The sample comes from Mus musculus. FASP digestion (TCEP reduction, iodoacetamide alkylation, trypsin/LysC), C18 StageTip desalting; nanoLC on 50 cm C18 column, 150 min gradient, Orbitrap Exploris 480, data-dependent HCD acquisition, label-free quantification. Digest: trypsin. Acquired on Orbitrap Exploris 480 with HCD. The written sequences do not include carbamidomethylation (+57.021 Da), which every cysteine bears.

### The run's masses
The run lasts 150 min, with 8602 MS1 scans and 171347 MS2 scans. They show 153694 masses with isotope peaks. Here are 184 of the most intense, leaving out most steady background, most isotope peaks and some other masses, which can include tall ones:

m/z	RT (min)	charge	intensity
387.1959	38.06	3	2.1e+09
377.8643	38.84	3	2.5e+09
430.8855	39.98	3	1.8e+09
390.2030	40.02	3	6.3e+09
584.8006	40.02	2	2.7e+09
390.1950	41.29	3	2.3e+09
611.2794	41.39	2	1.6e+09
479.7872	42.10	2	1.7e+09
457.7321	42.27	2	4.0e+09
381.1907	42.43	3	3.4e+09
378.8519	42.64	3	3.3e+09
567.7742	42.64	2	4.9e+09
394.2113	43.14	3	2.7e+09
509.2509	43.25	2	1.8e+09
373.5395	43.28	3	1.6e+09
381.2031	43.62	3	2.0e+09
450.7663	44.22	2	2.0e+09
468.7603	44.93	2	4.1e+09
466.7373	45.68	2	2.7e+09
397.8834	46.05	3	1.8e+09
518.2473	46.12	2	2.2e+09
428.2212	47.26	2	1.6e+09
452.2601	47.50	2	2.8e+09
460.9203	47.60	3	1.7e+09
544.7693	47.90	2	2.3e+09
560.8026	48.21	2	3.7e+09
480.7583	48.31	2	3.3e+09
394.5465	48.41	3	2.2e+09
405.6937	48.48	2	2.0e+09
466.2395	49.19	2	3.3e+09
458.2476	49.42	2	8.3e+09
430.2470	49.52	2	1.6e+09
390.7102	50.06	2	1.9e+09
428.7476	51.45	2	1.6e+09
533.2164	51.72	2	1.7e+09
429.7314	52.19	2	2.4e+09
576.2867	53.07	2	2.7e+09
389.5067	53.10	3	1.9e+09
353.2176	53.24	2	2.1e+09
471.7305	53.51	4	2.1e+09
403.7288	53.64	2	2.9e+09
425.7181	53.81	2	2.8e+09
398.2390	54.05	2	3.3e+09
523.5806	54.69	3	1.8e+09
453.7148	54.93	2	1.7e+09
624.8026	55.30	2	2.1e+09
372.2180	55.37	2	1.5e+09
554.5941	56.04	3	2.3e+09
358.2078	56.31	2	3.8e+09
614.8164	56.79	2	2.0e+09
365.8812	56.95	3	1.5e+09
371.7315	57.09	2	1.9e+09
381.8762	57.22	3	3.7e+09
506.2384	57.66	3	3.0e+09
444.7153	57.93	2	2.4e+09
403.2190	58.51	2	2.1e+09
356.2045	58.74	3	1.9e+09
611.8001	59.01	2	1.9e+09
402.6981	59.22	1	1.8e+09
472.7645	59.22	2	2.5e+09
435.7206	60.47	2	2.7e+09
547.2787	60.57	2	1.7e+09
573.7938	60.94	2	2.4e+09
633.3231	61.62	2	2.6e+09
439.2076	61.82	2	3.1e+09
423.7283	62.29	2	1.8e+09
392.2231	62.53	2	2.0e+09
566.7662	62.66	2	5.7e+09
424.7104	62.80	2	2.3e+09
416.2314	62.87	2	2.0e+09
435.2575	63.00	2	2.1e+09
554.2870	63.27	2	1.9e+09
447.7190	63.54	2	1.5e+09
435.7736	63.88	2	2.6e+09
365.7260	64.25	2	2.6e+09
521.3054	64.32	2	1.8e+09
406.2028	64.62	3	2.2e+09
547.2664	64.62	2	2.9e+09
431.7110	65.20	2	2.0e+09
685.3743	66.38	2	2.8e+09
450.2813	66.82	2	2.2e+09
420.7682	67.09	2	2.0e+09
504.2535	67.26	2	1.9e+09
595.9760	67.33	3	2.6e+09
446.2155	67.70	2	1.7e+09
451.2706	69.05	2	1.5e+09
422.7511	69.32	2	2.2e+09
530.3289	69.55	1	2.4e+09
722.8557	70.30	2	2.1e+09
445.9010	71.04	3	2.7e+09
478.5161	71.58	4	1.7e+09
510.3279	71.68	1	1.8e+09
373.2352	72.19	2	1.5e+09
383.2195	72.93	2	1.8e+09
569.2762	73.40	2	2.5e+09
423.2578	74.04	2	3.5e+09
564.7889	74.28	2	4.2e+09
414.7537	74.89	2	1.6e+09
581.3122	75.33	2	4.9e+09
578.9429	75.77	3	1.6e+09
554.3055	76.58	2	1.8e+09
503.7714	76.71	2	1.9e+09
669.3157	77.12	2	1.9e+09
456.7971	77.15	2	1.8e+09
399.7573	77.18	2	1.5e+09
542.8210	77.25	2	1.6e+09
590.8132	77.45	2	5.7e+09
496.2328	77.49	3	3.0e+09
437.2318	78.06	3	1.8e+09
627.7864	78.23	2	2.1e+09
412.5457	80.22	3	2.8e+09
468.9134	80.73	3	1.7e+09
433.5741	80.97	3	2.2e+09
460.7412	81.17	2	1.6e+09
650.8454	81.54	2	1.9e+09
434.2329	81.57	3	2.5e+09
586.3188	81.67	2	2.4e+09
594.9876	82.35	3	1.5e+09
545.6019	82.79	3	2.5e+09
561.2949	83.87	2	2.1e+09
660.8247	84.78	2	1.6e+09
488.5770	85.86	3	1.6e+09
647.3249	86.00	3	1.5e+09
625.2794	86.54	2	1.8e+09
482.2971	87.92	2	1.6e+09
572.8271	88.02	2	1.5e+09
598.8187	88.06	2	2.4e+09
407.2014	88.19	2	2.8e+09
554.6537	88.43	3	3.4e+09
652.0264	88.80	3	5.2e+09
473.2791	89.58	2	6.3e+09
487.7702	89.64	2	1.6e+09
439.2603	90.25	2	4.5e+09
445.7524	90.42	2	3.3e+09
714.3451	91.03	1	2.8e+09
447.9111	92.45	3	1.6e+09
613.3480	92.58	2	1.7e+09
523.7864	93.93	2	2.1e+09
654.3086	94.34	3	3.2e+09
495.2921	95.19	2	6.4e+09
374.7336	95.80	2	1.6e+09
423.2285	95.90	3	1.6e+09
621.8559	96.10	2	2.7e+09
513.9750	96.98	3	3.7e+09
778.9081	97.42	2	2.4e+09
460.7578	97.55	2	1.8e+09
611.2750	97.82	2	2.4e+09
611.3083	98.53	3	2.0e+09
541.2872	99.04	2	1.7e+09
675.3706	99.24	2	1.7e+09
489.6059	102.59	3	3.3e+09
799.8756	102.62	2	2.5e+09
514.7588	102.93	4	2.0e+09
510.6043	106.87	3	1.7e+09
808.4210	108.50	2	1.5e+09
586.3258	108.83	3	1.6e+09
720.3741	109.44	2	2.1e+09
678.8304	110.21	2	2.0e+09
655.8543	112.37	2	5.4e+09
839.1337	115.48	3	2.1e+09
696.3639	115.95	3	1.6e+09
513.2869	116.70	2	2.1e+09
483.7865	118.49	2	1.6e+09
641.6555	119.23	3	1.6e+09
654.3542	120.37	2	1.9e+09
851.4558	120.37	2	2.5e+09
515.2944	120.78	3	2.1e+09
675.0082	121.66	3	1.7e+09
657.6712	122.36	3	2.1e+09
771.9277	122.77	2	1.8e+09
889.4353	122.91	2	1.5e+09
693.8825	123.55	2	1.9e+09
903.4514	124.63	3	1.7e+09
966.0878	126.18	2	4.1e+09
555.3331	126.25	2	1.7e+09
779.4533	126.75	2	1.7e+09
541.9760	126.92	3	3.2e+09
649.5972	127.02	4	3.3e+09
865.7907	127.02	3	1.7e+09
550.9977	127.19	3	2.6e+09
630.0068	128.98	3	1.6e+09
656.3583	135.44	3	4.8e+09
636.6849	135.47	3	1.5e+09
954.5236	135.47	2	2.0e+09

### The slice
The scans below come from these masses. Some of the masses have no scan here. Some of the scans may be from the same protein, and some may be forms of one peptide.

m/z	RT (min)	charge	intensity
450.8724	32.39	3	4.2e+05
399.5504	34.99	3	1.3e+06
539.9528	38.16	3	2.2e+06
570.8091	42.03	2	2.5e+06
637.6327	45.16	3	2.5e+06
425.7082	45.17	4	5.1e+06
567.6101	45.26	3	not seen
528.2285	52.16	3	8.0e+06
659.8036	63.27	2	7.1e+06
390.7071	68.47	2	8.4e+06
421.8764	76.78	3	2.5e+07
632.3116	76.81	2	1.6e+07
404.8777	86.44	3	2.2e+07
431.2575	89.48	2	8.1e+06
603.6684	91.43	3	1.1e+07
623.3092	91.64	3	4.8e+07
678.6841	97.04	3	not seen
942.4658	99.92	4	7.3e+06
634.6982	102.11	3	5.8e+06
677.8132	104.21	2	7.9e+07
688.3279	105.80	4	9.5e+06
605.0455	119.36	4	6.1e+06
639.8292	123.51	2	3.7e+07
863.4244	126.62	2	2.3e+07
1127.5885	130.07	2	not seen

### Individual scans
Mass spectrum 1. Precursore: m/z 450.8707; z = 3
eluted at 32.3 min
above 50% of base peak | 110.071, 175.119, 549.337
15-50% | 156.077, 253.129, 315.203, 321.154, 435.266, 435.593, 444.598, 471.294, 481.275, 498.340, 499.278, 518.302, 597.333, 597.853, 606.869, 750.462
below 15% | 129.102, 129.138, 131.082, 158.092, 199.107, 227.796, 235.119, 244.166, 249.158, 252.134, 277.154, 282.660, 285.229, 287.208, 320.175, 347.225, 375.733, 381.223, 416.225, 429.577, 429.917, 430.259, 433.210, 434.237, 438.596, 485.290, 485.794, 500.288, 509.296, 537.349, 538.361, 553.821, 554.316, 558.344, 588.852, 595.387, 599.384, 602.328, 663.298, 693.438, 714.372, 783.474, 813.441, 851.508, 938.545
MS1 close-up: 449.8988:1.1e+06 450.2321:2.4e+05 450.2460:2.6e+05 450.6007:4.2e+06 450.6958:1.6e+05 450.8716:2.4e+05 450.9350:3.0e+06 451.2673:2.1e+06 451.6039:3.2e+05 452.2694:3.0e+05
Possible peptides: no reliable match

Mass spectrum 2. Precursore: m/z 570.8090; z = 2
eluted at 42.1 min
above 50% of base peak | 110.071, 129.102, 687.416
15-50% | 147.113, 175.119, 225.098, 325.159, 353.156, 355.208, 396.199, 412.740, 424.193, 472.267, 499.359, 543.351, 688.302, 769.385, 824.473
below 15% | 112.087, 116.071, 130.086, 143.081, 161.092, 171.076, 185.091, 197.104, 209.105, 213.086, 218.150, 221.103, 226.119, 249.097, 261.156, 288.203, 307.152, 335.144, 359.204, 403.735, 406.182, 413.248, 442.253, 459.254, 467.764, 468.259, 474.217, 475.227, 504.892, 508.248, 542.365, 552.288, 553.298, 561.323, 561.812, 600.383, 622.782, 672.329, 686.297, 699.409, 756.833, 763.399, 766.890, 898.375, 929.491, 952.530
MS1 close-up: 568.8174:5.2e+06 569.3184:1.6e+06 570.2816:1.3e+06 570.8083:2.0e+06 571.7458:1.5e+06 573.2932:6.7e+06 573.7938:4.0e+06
Possible peptides:
1. STQHSQALLR (high)
From: Kelch-like protein 22 (Klhl22, Q99JN2)
Identified fragments: 110.071 is H immonium; 112.087 is R-NH3 immonium; 161.092 is a2+; 171.076 is b2-H2O+; 175.119 is y1+; 288.203 is y2+; 335.144 is internal QHS-H2O; 353.156 is internal QHS; 403.735 is y7-H2O++; 412.740 is y7++; 424.193 is internal HSQA; 467.764 is y8-H2O++; 468.259 is y8-NH3++; 600.383 is y5+; 687.416 is y6+; 824.473 is y7+; 952.530 is y8+

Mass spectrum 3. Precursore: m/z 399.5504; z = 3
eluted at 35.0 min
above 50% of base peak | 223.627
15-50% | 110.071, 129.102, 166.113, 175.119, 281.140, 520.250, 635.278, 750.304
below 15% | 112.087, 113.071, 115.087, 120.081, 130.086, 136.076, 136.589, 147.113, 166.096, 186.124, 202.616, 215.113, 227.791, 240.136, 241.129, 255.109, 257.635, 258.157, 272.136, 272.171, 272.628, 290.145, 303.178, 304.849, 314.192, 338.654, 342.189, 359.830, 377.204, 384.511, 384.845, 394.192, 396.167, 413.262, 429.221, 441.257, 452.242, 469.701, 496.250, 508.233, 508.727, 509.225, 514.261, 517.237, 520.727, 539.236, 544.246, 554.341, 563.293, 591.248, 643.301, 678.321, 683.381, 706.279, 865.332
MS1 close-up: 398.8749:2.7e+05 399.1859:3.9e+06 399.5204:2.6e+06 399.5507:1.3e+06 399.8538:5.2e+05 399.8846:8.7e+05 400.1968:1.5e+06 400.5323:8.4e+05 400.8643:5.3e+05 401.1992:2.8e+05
Possible peptides:
1. QRGVLEHTEK (fairly high)
From: Synaptosomal-associated protein 29 (Snap29, Q9ERB0)
Identified fragments: 110.071 is H immonium; 112.087 is R-NH3 immonium; 129.102 is y1-H2O+; 130.086 is y1-NH3+; 147.113 is y1+; 257.635 is y4++; 314.192 is a3+; 342.189 is b3+; 377.204 is y3+; 413.262 is a4+; 441.257 is b4+; 452.242 is b8-H2O++; 496.250 is y4-H2O+; 514.261 is y4+; 554.341 is b5+; 643.301 is y5+; 683.381 is b6+
Probable second peptide in the scan: TRFDDDDRR/3 at m/z 399.19, with 175.119 is y1+; 258.157 is b2+; 520.250 is b4+; 635.278 is b5+; 750.304 is b6+; 865.332 is b7+

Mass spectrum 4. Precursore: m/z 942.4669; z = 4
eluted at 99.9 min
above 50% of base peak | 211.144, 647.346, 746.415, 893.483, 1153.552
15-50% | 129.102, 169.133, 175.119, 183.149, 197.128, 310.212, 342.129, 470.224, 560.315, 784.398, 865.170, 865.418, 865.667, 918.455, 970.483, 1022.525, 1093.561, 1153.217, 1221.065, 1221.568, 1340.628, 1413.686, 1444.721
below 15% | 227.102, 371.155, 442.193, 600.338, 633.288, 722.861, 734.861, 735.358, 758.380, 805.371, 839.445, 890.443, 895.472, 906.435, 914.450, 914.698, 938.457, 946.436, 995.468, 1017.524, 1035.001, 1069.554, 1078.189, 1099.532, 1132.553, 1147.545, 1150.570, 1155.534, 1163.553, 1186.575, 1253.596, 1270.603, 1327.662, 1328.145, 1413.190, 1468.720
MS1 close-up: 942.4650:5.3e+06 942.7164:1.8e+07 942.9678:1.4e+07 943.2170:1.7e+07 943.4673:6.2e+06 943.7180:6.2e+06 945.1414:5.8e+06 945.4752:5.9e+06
Possible peptides: unidentified

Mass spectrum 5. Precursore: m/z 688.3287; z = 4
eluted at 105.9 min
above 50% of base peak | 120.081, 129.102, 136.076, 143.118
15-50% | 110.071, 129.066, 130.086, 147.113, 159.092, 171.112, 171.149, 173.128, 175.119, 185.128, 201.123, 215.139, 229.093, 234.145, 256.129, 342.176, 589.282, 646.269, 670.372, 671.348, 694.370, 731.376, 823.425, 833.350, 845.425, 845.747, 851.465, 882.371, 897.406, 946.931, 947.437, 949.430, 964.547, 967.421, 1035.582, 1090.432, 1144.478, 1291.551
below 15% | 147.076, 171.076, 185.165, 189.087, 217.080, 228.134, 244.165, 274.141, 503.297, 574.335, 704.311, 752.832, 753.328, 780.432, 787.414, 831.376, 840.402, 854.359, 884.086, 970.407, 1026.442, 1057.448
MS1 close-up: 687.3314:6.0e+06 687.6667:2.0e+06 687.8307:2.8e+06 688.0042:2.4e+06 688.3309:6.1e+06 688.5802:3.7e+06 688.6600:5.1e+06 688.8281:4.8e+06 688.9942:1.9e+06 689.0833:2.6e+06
Possible peptides:
1. SSVITSLEGLGSDNVFSSHEDNHYR (fairly high)
From: WD repeat and FYVE domain-containing protein 3 (Wdfy3, Q6VNB8)
Identified fragments: 110.071 is H immonium; 120.081 is F immonium; 136.076 is Y immonium; 147.076 is a2+; 175.119 is y1+; 228.134 is internal GLG; 256.129 is b3-H2O+; 274.141 is b3+; 589.282 is y4+; 646.269 is y10++; 670.372 is b7-H2O+; 704.311 is y5+; 752.832 is y12++; 753.328 is y12++ M+1; 833.350 is y6+; 882.371 is y15++; 967.421 is y17++; 970.407 is y7+; 1057.448 is y8+; 1144.478 is y9+; 1291.551 is y10+

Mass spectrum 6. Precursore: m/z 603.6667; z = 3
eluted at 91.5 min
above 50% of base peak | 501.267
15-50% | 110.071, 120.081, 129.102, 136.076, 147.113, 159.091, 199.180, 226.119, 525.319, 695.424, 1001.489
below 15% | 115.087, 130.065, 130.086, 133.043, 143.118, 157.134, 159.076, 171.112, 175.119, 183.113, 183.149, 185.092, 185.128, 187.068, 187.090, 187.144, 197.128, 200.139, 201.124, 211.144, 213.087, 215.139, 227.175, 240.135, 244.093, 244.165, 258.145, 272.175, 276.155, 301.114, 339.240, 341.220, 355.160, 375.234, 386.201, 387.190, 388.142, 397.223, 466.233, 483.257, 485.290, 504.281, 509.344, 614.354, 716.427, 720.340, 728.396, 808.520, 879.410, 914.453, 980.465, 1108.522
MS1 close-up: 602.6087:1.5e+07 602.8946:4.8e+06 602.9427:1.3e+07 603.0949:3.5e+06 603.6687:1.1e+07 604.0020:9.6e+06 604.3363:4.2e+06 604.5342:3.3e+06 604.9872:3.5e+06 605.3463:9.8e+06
Possible peptides:
1. GIKPIWISGENIPQEK (high)
From: Programmed cell death protein 2 (Pdcd2, P46718)
Identified fragments: 129.102 is y1-H2O+; 130.086 is y1-NH3+; 143.118 is a2+; 147.113 is y1+; 159.091 is W immonium; 171.112 is b2+; 183.113 is internal IS-H2O; 183.149 is internal PI-CO; 201.124 is internal IS; 211.144 is internal PI; 226.119 is internal PQ; 244.093 is internal EN; 258.145 is y2-H2O+; 276.155 is y2+; 301.114 is internal GEN; 339.240 is internal IKP; 355.160 is internal PQE; 386.201 is y3-H2O+; 387.190 is y3-NH3+; 397.223 is internal PIW; 483.257 is y4-H2O+; 501.267 is y4+; 509.344 is b5+; 525.319 is internal KPIW; 614.354 is y5+; 695.424 is b6+; 728.396 is y6+; 914.453 is y8+; 1001.489 is y9+

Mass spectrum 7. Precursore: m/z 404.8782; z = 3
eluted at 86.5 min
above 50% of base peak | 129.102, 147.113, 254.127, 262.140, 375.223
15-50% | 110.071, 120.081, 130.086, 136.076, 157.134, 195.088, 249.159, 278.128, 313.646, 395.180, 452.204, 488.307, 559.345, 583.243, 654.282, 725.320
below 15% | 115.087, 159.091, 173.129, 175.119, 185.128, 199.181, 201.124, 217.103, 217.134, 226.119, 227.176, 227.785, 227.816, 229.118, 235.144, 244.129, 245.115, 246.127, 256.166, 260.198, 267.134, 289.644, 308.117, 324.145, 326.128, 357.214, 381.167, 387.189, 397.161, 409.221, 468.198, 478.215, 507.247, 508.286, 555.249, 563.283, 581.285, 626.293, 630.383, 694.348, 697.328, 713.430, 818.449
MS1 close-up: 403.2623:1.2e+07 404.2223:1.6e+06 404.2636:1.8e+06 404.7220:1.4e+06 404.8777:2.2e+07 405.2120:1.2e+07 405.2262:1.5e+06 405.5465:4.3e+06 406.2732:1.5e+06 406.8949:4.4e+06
Possible peptides:
1. AWHGMAALLDK (high)
From: Kelch-like protein 22 (Klhl22, Q99JN2)
Identified fragments: 110.071 is H immonium; 129.102 is y1-H2O+; 130.086 is y1-NH3+; 147.113 is y1+; 157.134 is internal AL-CO; 159.091 is W immonium; 185.128 is internal AL; 195.088 is internal HG; 199.181 is internal LL-CO; 201.124 is internal LD-CO; 227.176 is internal LL; 229.118 is internal LD; 244.129 is y2-H2O+; 245.115 is y2-NH3+; 256.166 is internal AAL; 262.140 is y2+; 324.145 is internal WH; 326.128 is internal HGM; 357.214 is y3-H2O+; 375.223 is y3+; 381.167 is internal WHG; 395.180 is b3+; 452.204 is b4+; 488.307 is y4+; 555.249 is a5+; 559.345 is y5+; 583.243 is b5+; 630.383 is y6+; 654.282 is b6+; 697.328 is a7+; 725.320 is b7+; 818.449 is y8+

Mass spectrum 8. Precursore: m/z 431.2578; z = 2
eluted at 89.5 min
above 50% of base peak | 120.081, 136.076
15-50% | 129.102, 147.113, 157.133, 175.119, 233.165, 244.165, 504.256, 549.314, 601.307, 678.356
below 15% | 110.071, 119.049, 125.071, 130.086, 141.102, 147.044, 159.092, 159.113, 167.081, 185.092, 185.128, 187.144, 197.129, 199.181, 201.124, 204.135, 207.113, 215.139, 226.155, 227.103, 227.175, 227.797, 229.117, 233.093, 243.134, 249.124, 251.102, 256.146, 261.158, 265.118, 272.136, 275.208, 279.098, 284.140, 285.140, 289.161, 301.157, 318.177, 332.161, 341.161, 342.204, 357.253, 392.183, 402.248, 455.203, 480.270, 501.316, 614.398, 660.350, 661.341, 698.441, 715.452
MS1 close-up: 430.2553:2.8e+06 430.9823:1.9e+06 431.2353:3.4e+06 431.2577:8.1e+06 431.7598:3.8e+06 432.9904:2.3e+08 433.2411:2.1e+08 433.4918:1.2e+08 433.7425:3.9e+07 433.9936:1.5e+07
Possible peptides:
1. YDLLIPK (high)
From: eIF-2-alpha kinase GCN2 (Eif2ak4, Q9QZ05)
Identified fragments: 129.102 is y1-H2O+; 130.086 is y1-NH3+; 136.076 is Y immonium; 147.113 is y1+; 226.155 is y2-H2O+; 244.165 is y2+; 251.102 is a2+; 279.098 is b2+; 342.204 is internal DLL; 357.253 is y3+; 392.183 is b3+; 698.441 is y6+

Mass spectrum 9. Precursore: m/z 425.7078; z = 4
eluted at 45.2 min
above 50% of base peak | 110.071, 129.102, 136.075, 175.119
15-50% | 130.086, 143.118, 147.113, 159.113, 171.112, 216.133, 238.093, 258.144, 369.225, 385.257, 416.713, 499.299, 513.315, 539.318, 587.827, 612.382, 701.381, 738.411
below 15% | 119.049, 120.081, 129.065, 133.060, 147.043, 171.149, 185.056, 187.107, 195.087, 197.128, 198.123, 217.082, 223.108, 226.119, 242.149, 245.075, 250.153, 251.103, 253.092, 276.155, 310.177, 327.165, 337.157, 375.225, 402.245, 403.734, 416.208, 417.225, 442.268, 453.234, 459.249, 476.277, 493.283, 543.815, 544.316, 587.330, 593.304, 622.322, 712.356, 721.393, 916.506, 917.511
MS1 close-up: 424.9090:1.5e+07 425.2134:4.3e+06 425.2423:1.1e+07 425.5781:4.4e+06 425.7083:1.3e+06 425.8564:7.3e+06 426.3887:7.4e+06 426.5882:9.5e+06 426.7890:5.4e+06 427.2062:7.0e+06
Possible peptides:
1. DQENKYQASHPNLR (low)
From: Synaptosomal-associated protein 29 (Snap29, Q9ERB0), if the peptide is right
Identified fragments: 110.071 is H immonium; 136.075 is Y immonium; 175.119 is y1+; 250.153 is y4++; 402.245 is y3+; 453.234 is y8-NH3++; 499.299 is y4+
Probable second peptide in the scan: LGAAPPPTK/2 at m/z 426.25, with 147.113 is y1+; 171.112 is b2+; 242.149 is b3+; 442.268 is y4+; 539.318 is y5+; 738.411 is y8+

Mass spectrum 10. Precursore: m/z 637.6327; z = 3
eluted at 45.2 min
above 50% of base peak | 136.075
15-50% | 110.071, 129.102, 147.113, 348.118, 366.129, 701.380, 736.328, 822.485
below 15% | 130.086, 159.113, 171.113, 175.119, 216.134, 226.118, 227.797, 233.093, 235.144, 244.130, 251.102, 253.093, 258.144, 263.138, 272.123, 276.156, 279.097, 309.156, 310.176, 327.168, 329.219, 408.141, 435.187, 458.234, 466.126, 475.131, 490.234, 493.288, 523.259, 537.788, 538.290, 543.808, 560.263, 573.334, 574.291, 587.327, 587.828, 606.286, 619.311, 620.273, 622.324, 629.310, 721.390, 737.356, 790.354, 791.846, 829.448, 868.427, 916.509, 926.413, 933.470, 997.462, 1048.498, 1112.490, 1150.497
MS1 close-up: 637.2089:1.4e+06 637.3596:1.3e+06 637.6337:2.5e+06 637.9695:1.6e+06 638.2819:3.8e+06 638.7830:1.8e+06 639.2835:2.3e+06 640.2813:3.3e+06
Possible peptides:
1. LPTQPSHSHCVNNTYR (fairly high)
From: Kelch-like protein 22 (Klhl22, Q99JN2)
Identified fragments: 110.071 is H immonium; 136.075 is Y immonium; 175.119 is y1+; 309.156 is internal PTQ-H2O; 327.168 is internal PTQ; 736.328 is y12++; 791.846 is y13-NH3++; 926.413 is y7+; 1150.497 is y9+
Probable second peptide in the scan: YDEM(+15.99)VESMKK/2 at m/z 638.28, with 147.113 is y1+; 279.097 is b2+; 408.141 is b3+; 622.324 is y5+; 721.390 is y6+; 868.427 is y7+; 1112.490 is y9+

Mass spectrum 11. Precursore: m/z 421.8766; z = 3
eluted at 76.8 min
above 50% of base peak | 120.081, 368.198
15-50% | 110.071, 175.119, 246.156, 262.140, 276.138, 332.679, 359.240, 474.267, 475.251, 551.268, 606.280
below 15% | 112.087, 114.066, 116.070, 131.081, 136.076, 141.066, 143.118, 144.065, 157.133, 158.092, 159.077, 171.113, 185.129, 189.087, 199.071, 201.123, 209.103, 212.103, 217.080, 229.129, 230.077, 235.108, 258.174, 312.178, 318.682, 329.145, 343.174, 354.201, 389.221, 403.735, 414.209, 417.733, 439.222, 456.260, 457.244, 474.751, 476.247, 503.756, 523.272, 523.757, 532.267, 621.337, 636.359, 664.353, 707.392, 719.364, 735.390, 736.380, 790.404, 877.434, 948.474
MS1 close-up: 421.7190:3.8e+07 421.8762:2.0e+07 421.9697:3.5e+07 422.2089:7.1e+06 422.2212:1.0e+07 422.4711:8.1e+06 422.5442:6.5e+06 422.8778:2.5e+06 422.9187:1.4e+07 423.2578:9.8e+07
Possible peptides:
1. DTVASALMYHR (high)
From: Kelch-like protein 22 (Klhl22, Q99JN2)
Identified fragments: 110.071 is H immonium; 112.087 is R-NH3 immonium; 136.076 is Y immonium; 158.092 is y1-NH3+; 175.119 is y1+; 189.087 is a2+; 199.071 is b2-H2O+; 217.080 is b2+; 312.178 is y2+; 439.222 is y7++; 606.280 is y4+; 719.364 is y5+; 790.404 is y6+; 877.434 is y7+; 948.474 is y8+
Probable second peptide in the scan: RGEAHLAVNDFDLAR/4 at m/z 421.72, with 246.156 is y2+; 343.174 is b3+; 359.240 is y3+; 414.209 is b4+; 474.267 is y4+; 551.268 is b5+; 621.337 is y5+; 664.353 is b6+; 735.390 is b7+

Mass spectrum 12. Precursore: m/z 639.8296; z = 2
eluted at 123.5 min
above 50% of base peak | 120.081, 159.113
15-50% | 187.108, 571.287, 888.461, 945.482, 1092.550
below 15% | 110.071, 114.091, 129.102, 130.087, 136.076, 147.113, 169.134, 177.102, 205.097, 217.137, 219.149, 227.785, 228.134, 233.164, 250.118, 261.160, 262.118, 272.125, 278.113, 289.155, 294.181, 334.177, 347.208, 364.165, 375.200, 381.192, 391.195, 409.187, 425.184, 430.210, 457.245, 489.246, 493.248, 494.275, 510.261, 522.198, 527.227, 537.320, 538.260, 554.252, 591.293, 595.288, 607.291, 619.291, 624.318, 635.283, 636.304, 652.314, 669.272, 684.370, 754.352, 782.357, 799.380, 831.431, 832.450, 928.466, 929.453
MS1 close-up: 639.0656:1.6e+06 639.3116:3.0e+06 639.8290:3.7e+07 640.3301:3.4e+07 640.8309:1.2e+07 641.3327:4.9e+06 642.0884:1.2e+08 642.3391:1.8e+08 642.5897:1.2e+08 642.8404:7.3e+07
Possible peptides:
1. SVFGGFINYFK (high)
From: Synaptosomal-associated protein 29 (Snap29, Q9ERB0)
Identified fragments: 120.081 is F immonium; 129.102 is y1-H2O+; 130.087 is y1-NH3+; 136.076 is Y immonium; 147.113 is y1+; 159.113 is a2+; 177.102 is internal FG-CO; 187.108 is b2+; 205.097 is internal FG; 228.134 is internal IN; 233.164 is internal FI-CO; 250.118 is internal NY-CO; 261.160 is internal FI; 262.118 is internal FGG; 278.113 is internal NY; 294.181 is y2+; 334.177 is b3+; 375.200 is internal FIN; 391.195 is b4+; 409.187 is internal FGGF; 425.184 is internal NYF; 430.210 is b5-H2O+; 457.245 is y3+; 538.260 is y9-NH3++; 571.287 is y4+; 595.288 is b6+; 684.370 is y5+; 831.431 is y6+; 888.461 is y7+; 945.482 is y8+; 1092.550 is y9+

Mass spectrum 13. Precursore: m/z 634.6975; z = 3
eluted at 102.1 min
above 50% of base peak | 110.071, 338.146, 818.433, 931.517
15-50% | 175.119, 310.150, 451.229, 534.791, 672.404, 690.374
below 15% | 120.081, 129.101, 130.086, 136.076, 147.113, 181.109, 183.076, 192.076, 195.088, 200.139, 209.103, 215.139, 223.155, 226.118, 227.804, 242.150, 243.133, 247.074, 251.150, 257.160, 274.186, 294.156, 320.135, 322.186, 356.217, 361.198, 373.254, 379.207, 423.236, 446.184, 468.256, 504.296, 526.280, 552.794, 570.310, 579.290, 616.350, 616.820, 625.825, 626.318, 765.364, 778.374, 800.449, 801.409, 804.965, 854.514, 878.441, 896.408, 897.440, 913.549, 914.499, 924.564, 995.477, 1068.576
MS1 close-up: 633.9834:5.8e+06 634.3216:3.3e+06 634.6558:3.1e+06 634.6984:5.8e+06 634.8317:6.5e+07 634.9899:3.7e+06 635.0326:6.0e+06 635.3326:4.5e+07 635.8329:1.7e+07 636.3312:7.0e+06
Possible peptides:
1. GHVDIALARPLIEEAGLK (low)
From: WD repeat and FYVE domain-containing protein 3 (Wdfy3, Q6VNB8), if the peptide is right
Identified fragments: 110.071 is H immonium; 129.101 is y1-H2O+; 130.086 is y1-NH3+; 147.113 is y1+; 195.088 is b2+; 294.156 is b3+; 804.965 is y15++; 854.514 is y16++

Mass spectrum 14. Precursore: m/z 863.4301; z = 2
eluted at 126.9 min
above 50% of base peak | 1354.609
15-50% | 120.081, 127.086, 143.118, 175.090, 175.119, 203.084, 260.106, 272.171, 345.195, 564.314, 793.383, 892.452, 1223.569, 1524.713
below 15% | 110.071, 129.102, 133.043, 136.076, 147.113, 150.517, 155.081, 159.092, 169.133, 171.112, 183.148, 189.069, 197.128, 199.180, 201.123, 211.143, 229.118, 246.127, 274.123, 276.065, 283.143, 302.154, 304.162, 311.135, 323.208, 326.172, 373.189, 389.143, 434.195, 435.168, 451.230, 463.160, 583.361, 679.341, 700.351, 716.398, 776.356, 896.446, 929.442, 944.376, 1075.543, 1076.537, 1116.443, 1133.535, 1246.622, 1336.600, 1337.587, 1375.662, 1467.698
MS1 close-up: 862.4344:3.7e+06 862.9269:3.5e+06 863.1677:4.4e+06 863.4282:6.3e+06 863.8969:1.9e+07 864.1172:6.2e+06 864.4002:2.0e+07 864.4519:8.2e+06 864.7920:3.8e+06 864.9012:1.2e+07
Possible peptides:
1. PGPVELGFAEEAPAWR (medium)
From: Programmed cell death protein 2 (Pdcd2, P46718), if the peptide is right
Identified fragments: 120.081 is F immonium; 127.086 is a2+; 155.081 is b2+; 159.092 is W immonium; 175.119 is y1+; 929.442 is y8+; 1133.535 is y10+; 1246.622 is y11+; 1375.662 is y12+

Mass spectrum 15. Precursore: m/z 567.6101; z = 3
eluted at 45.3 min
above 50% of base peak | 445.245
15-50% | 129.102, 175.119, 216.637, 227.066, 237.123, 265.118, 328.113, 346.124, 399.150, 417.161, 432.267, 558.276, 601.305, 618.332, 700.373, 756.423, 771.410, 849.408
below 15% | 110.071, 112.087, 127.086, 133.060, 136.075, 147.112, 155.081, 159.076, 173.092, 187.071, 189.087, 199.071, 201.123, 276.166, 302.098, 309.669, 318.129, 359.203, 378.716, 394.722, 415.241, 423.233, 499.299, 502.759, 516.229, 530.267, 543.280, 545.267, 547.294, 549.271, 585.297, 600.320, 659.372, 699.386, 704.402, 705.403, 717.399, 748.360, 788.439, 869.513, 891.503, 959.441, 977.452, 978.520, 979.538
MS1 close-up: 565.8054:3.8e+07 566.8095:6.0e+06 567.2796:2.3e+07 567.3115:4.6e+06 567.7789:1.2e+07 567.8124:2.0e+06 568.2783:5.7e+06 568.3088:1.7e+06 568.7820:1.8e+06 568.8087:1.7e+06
Possible peptides:
1. DQENKYQASHPNLR with an M+1 precursor (low)
From: Synaptosomal-associated protein 29 (Snap29, Q9ERB0), if the peptide is right
Identified fragments: 110.071 is H immonium; 112.087 is R-NH3 immonium; 136.075 is Y immonium; 175.119 is y1+; 227.066 is b2-NH3+; 499.299 is y4+; 543.280 is y9++; 959.441 is b8-H2O+

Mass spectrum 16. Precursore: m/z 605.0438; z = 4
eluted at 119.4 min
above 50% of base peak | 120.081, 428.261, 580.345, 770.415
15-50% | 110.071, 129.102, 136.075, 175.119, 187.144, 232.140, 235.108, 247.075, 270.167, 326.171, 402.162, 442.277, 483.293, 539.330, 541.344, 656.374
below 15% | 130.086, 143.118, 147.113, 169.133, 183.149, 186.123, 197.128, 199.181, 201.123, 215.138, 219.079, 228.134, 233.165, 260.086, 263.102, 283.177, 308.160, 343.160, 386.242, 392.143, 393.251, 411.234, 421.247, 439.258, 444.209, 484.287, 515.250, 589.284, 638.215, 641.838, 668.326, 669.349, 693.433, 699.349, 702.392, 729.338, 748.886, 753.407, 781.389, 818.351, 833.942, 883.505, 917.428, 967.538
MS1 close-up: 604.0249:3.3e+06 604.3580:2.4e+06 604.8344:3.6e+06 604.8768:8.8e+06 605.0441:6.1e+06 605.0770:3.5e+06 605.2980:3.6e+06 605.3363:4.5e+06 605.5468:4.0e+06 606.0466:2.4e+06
Possible peptides:
1. MDFEDLGLVDWEHHLPPPAAK (high)
From: E3 ubiquitin-protein ligase RNF181 (Rnf181, Q9CY62)
Identified fragments: 110.071 is H immonium; 120.081 is F immonium; 129.102 is y1-H2O+; 130.086 is y1-NH3+; 147.113 is y1+; 201.123 is y2-NH3+; 219.079 is a2+; 247.075 is b2+; 386.242 is y4+; 392.143 is internal DFE; 483.293 is y5+; 580.345 is y6+; 638.215 is b5+; 641.838 is y11++; 693.433 is y7+; 699.349 is y12++; 748.886 is y13++; 833.942 is y15++; 967.538 is y9+

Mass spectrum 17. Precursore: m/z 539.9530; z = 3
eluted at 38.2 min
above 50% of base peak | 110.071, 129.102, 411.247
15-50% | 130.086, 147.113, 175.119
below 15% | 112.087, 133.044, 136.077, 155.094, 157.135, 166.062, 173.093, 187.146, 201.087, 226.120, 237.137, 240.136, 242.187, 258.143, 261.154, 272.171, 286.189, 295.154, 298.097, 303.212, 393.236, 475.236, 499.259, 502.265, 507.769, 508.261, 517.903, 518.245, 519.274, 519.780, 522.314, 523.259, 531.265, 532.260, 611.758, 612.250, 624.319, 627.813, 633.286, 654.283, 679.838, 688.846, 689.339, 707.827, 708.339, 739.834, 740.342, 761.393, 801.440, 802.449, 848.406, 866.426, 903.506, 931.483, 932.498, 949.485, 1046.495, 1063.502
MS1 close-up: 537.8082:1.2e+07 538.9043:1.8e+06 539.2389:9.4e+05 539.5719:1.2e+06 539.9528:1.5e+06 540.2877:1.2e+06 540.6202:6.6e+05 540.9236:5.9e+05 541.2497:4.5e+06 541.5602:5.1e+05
Possible peptides:
1. LKEAINTSKDQENK (high)
From: Synaptosomal-associated protein 29 (Snap29, Q9ERB0)
Identified fragments: 129.102 is y1-H2O+; 130.086 is y1-NH3+; 147.113 is y1+; 242.187 is b2+; 261.154 is y2+; 475.236 is y8++; 523.259 is y9-H2O++; 532.260 is y9++; 624.319 is y11++; 633.286 is y5+; 679.838 is y12-H2O++; 688.846 is y12++; 761.393 is y6+; 848.406 is y7+; 1046.495 is y9-NH3+; 1063.502 is y9+

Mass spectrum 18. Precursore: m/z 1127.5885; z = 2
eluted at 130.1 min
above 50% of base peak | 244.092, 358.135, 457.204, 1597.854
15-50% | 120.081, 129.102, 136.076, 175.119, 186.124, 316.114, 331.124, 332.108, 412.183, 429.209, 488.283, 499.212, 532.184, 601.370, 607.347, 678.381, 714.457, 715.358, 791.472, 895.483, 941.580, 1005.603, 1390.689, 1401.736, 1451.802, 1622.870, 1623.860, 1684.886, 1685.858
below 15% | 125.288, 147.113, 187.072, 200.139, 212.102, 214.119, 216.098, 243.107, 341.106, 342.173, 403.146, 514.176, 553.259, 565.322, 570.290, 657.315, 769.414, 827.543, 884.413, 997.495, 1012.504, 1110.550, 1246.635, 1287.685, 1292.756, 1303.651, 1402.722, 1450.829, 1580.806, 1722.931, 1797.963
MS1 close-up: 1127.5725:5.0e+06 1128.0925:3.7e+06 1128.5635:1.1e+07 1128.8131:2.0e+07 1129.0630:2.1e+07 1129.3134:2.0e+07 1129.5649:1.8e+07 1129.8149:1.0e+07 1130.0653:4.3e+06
Possible peptides:
1. DQNVLSPVNCWNLLLNQVK (high)
From: SLIT-ROBO Rho GTPase-activating protein 2 (Srgap2, Q91Z67)
Identified fragments: 129.102 is y1-H2O+; 147.113 is y1+; 186.124 is internal NV-CO; 214.119 is internal NV; 216.098 is a2+; 243.107 is internal QN; 244.092 is b2+; 341.106 is b3-NH3+; 358.135 is b3+; 429.209 is a4+; 457.204 is b4+; 488.283 is y4+; 553.259 is b5-NH3+; 570.290 is b5+; 601.370 is y5+; 657.315 is b6+; 714.457 is y6+; 827.543 is y7+; 941.580 is y8+; 1287.685 is y10+; 1401.736 is y11+; 1580.806 is y13-NH3+; 1597.854 is y13+; 1684.886 is y14+; 1797.963 is y15+
Probable second peptide in the scan: SQDAEVGDGTTSVTLLAAEFLK/2 at m/z 1126.57, with 331.124 is b3+; 607.347 is y5+; 678.381 is y6+; 791.472 is y7+; 1005.603 is y9+; 1292.756 is y12+; 1622.870 is y16+

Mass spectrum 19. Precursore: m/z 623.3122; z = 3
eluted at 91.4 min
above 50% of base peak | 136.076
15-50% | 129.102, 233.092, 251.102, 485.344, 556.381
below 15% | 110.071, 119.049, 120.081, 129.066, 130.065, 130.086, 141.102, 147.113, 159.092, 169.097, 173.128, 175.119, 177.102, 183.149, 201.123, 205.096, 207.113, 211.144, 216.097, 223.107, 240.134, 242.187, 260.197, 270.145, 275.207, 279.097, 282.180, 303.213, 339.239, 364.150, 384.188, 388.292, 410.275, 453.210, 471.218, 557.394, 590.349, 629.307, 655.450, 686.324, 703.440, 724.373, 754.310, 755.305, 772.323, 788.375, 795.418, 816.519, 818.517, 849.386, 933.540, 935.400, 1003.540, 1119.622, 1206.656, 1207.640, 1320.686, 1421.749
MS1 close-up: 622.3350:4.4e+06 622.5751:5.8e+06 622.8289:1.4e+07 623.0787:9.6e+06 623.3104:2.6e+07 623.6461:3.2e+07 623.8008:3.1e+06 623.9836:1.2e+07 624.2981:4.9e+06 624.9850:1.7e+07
Possible peptides:
1. YDPATNSWDYVAPLKK (high)
From: Kelch-like protein 22 (Klhl22, Q99JN2)
Identified fragments: 129.102 is y1-H2O+; 130.086 is y1-NH3+; 136.076 is Y immonium; 141.102 is internal PA-CO; 147.113 is y1+; 159.092 is W immonium; 169.097 is internal PA; 183.149 is internal PL-CO; 211.144 is internal PL; 216.097 is internal TN; 242.187 is internal LK; 251.102 is a2+; 270.145 is internal PAT; 275.207 is y2+; 279.097 is b2+; 282.180 is internal APL; 339.239 is internal PLK; 384.188 is internal PATN; 388.292 is y3+; 410.275 is internal APLK; 471.218 is internal PATNS; 485.344 is y4+; 556.381 is y5+; 655.450 is y6+; 795.418 is y14++; 818.517 is y7+; 933.540 is y8+; 935.400 is b8+; 1119.622 is y9+; 1206.656 is y10+; 1320.686 is y11+; 1421.749 is y12+

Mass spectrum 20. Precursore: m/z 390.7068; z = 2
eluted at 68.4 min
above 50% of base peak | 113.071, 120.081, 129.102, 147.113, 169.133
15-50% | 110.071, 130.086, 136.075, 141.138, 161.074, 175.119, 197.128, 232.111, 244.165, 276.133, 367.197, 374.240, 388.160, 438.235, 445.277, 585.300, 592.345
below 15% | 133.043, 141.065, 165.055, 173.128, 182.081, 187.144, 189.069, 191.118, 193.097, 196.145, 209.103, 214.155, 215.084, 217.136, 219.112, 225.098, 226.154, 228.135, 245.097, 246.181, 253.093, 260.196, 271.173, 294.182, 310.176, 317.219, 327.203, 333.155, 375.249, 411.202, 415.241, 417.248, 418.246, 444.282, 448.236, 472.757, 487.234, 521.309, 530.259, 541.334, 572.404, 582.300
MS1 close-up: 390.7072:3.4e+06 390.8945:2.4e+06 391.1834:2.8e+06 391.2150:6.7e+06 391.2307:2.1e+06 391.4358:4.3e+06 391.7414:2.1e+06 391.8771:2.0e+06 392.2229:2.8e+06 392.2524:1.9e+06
Possible peptides:
1. GMFAGGLK (high)
From: Kelch-like protein 22 (Klhl22, Q99JN2)
Identified fragments: 120.081 is F immonium; 129.102 is y1-H2O+; 130.086 is y1-NH3+; 147.113 is y1+; 161.074 is a2+; 189.069 is b2+; 228.135 is internal GGL; 260.196 is y2+; 276.133 is internal FAG; 317.219 is y3+; 333.155 is internal FAGG; 374.240 is y4+; 445.277 is y5+; 592.345 is y6+

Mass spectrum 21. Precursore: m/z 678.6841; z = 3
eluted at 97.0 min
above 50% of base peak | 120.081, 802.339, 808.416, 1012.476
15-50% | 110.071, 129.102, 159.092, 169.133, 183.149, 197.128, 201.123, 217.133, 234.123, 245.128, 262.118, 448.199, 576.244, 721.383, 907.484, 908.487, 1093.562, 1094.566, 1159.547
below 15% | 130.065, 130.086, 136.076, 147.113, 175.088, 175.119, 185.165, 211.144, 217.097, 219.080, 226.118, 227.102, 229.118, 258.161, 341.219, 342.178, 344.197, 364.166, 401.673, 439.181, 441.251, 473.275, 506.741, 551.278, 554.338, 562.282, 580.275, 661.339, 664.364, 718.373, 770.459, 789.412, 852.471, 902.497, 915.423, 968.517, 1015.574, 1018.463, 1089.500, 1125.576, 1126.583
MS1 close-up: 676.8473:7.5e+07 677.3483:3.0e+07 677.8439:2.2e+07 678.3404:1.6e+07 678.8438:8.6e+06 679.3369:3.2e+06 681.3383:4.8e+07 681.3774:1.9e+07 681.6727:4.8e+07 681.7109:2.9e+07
Possible peptides:
1. NLAKPMGAQTDERLAQYK (low)
From: WD repeat and FYVE domain-containing protein 3 (Wdfy3, Q6VNB8), if the peptide is right
Identified fragments: 129.102 is y1-H2O+; 130.086 is y1-NH3+; 136.076 is Y immonium; 147.113 is y1+; 562.282 is y9++; 907.484 is y7+; 908.487 is y7+ M+1
Probable second peptide in the scan: VPFPIPEPDGCK/2 at m/z 678.33, with 197.128 is b2+; 344.197 is b3+; 364.166 is y3+; 441.251 is b4+; 554.338 is b5+; 576.244 is y5+; 802.339 is y7+; 915.423 is y8+; 1012.476 is y9+; 1159.547 is y10+

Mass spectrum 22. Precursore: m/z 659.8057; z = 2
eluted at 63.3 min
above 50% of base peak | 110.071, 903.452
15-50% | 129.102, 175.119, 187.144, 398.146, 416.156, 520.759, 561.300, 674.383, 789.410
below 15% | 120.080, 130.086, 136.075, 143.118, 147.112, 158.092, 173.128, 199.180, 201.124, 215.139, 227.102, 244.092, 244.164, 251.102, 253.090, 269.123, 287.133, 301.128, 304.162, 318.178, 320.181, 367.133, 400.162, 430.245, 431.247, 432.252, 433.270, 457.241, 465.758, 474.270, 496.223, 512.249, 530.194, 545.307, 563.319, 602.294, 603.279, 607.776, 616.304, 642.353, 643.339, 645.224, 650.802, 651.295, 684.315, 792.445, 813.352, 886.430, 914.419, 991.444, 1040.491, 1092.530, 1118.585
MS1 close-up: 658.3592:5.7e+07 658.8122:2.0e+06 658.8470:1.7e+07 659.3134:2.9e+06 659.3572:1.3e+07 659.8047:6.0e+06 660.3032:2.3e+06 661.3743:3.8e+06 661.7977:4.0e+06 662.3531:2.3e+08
Possible peptides:
1. DYHNDLSAVER (high)
From: Kelch-like protein 22 (Klhl22, Q99JN2)
Identified fragments: 110.071 is H immonium; 136.075 is Y immonium; 158.092 is y1-NH3+; 173.128 is internal LS-CO; 175.119 is y1+; 201.124 is internal LS; 251.102 is a2+; 287.133 is y2-NH3+; 301.128 is internal YH; 304.162 is y2+; 367.133 is internal HND; 398.146 is b3-H2O+; 416.156 is b3+; 457.241 is y4-NH3+; 474.270 is y4+; 512.249 is y9-NH3++; 520.759 is y9++; 530.194 is b4+; 561.300 is y5+; 602.294 is y10++; 645.224 is b5+; 650.802 is p-H2O++; 651.295 is p-NH3++; 674.383 is y6+; 789.410 is y7+; 886.430 is y8-NH3+; 903.452 is y8+

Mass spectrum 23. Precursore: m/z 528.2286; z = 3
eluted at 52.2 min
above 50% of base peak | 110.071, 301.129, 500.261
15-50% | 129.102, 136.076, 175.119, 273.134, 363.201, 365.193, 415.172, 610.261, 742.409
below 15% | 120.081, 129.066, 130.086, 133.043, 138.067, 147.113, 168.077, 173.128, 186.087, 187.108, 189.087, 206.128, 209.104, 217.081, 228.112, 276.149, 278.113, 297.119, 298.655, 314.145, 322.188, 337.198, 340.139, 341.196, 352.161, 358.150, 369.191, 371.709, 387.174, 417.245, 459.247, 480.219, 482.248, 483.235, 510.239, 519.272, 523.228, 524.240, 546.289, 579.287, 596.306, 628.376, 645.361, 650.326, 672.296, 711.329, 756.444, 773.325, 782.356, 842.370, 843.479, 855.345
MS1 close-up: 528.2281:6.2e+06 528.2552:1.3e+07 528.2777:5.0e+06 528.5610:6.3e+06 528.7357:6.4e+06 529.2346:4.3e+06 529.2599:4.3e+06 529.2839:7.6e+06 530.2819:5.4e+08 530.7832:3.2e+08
Possible peptides:
1. DVHQVACYSCTSR (high)
From: Kelch-like protein 22 (Klhl22, Q99JN2)
Identified fragments: 110.071 is H immonium; 133.043 is C(cam) immonium; 136.076 is Y immonium; 175.119 is y1+; 187.108 is a2+; 297.119 is y5-NH3++; 352.161 is b3+; 363.201 is y3+; 365.193 is internal VHQ; 480.219 is b4+; 523.228 is y4+; 579.287 is b5+; 610.261 is y5+; 650.326 is b6+; 773.325 is y6+

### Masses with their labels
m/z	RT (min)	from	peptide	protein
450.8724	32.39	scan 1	unknown	-
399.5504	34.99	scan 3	QRGVLEHTEK	Snap29
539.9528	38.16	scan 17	LKEAINTSKDQENK	Snap29
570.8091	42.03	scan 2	STQHSQALLR	Klhl22
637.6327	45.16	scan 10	LPTQPSHSHCVNNTYR	Klhl22
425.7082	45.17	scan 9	DQENKYQASHPNLR (uncertain)	Snap29, if the peptide is right
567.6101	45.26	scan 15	DQENKYQASHPNLR with an M+1 precursor (only a guess)	Snap29, if the peptide is right
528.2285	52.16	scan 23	DVHQVACYSCTSR	Klhl22
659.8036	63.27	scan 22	DYHNDLSAVER	Klhl22
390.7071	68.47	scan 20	GMFAGGLK	Klhl22
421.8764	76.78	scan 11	DTVASALMYHR	Klhl22
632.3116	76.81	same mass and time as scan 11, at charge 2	DTVASALMYHR	Klhl22
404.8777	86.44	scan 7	AWHGMAALLDK	Klhl22
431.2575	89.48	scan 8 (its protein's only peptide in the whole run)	YDLLIPK	Eif2ak4 (rests on one peptide)
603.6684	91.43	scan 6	GIKPIWISGENIPQEK	Pdcd2
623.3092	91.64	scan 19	YDPATNSWDYVAPLKK	Klhl22
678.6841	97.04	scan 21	NLAKPMGAQTDERLAQYK (only a guess)	Wdfy3, if the peptide is right
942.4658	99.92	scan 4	unknown	-
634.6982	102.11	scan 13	GHVDIALARPLIEEAGLK (uncertain)	Wdfy3, if the peptide is right
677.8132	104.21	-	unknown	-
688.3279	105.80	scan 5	SSVITSLEGLGSDNVFSSHEDNHYR	Wdfy3
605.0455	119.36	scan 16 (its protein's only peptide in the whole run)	MDFEDLGLVDWEHHLPPPAAK	Rnf181 (rests on one peptide)
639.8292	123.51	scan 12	SVFGGFINYFK	Snap29
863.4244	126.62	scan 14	PGPVELGFAEEAPAWR (uncertain)	Pdcd2, if the peptide is right
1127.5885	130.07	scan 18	DQNVLSPVNCWNLLLNQVK	Srgap2

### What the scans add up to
- Scans 2, 7, 10, 11, 19, 20, 22 and 23: 8 peptides of Kelch-like protein 22 (Klhl22, Q99JN2). These scans cover residues 13-38, 77-84, 268-278, 408-434, 484-494 and 510-522 of its 634 residues.
- Scans 3, 12 and 17: 3 peptides of Synaptosomal-associated protein 29 (Snap29, Q9ERB0). These scans cover residues 84-93, 114-124 and 146-159 of its 260 residues. Scans 9 and 15 may belong here too.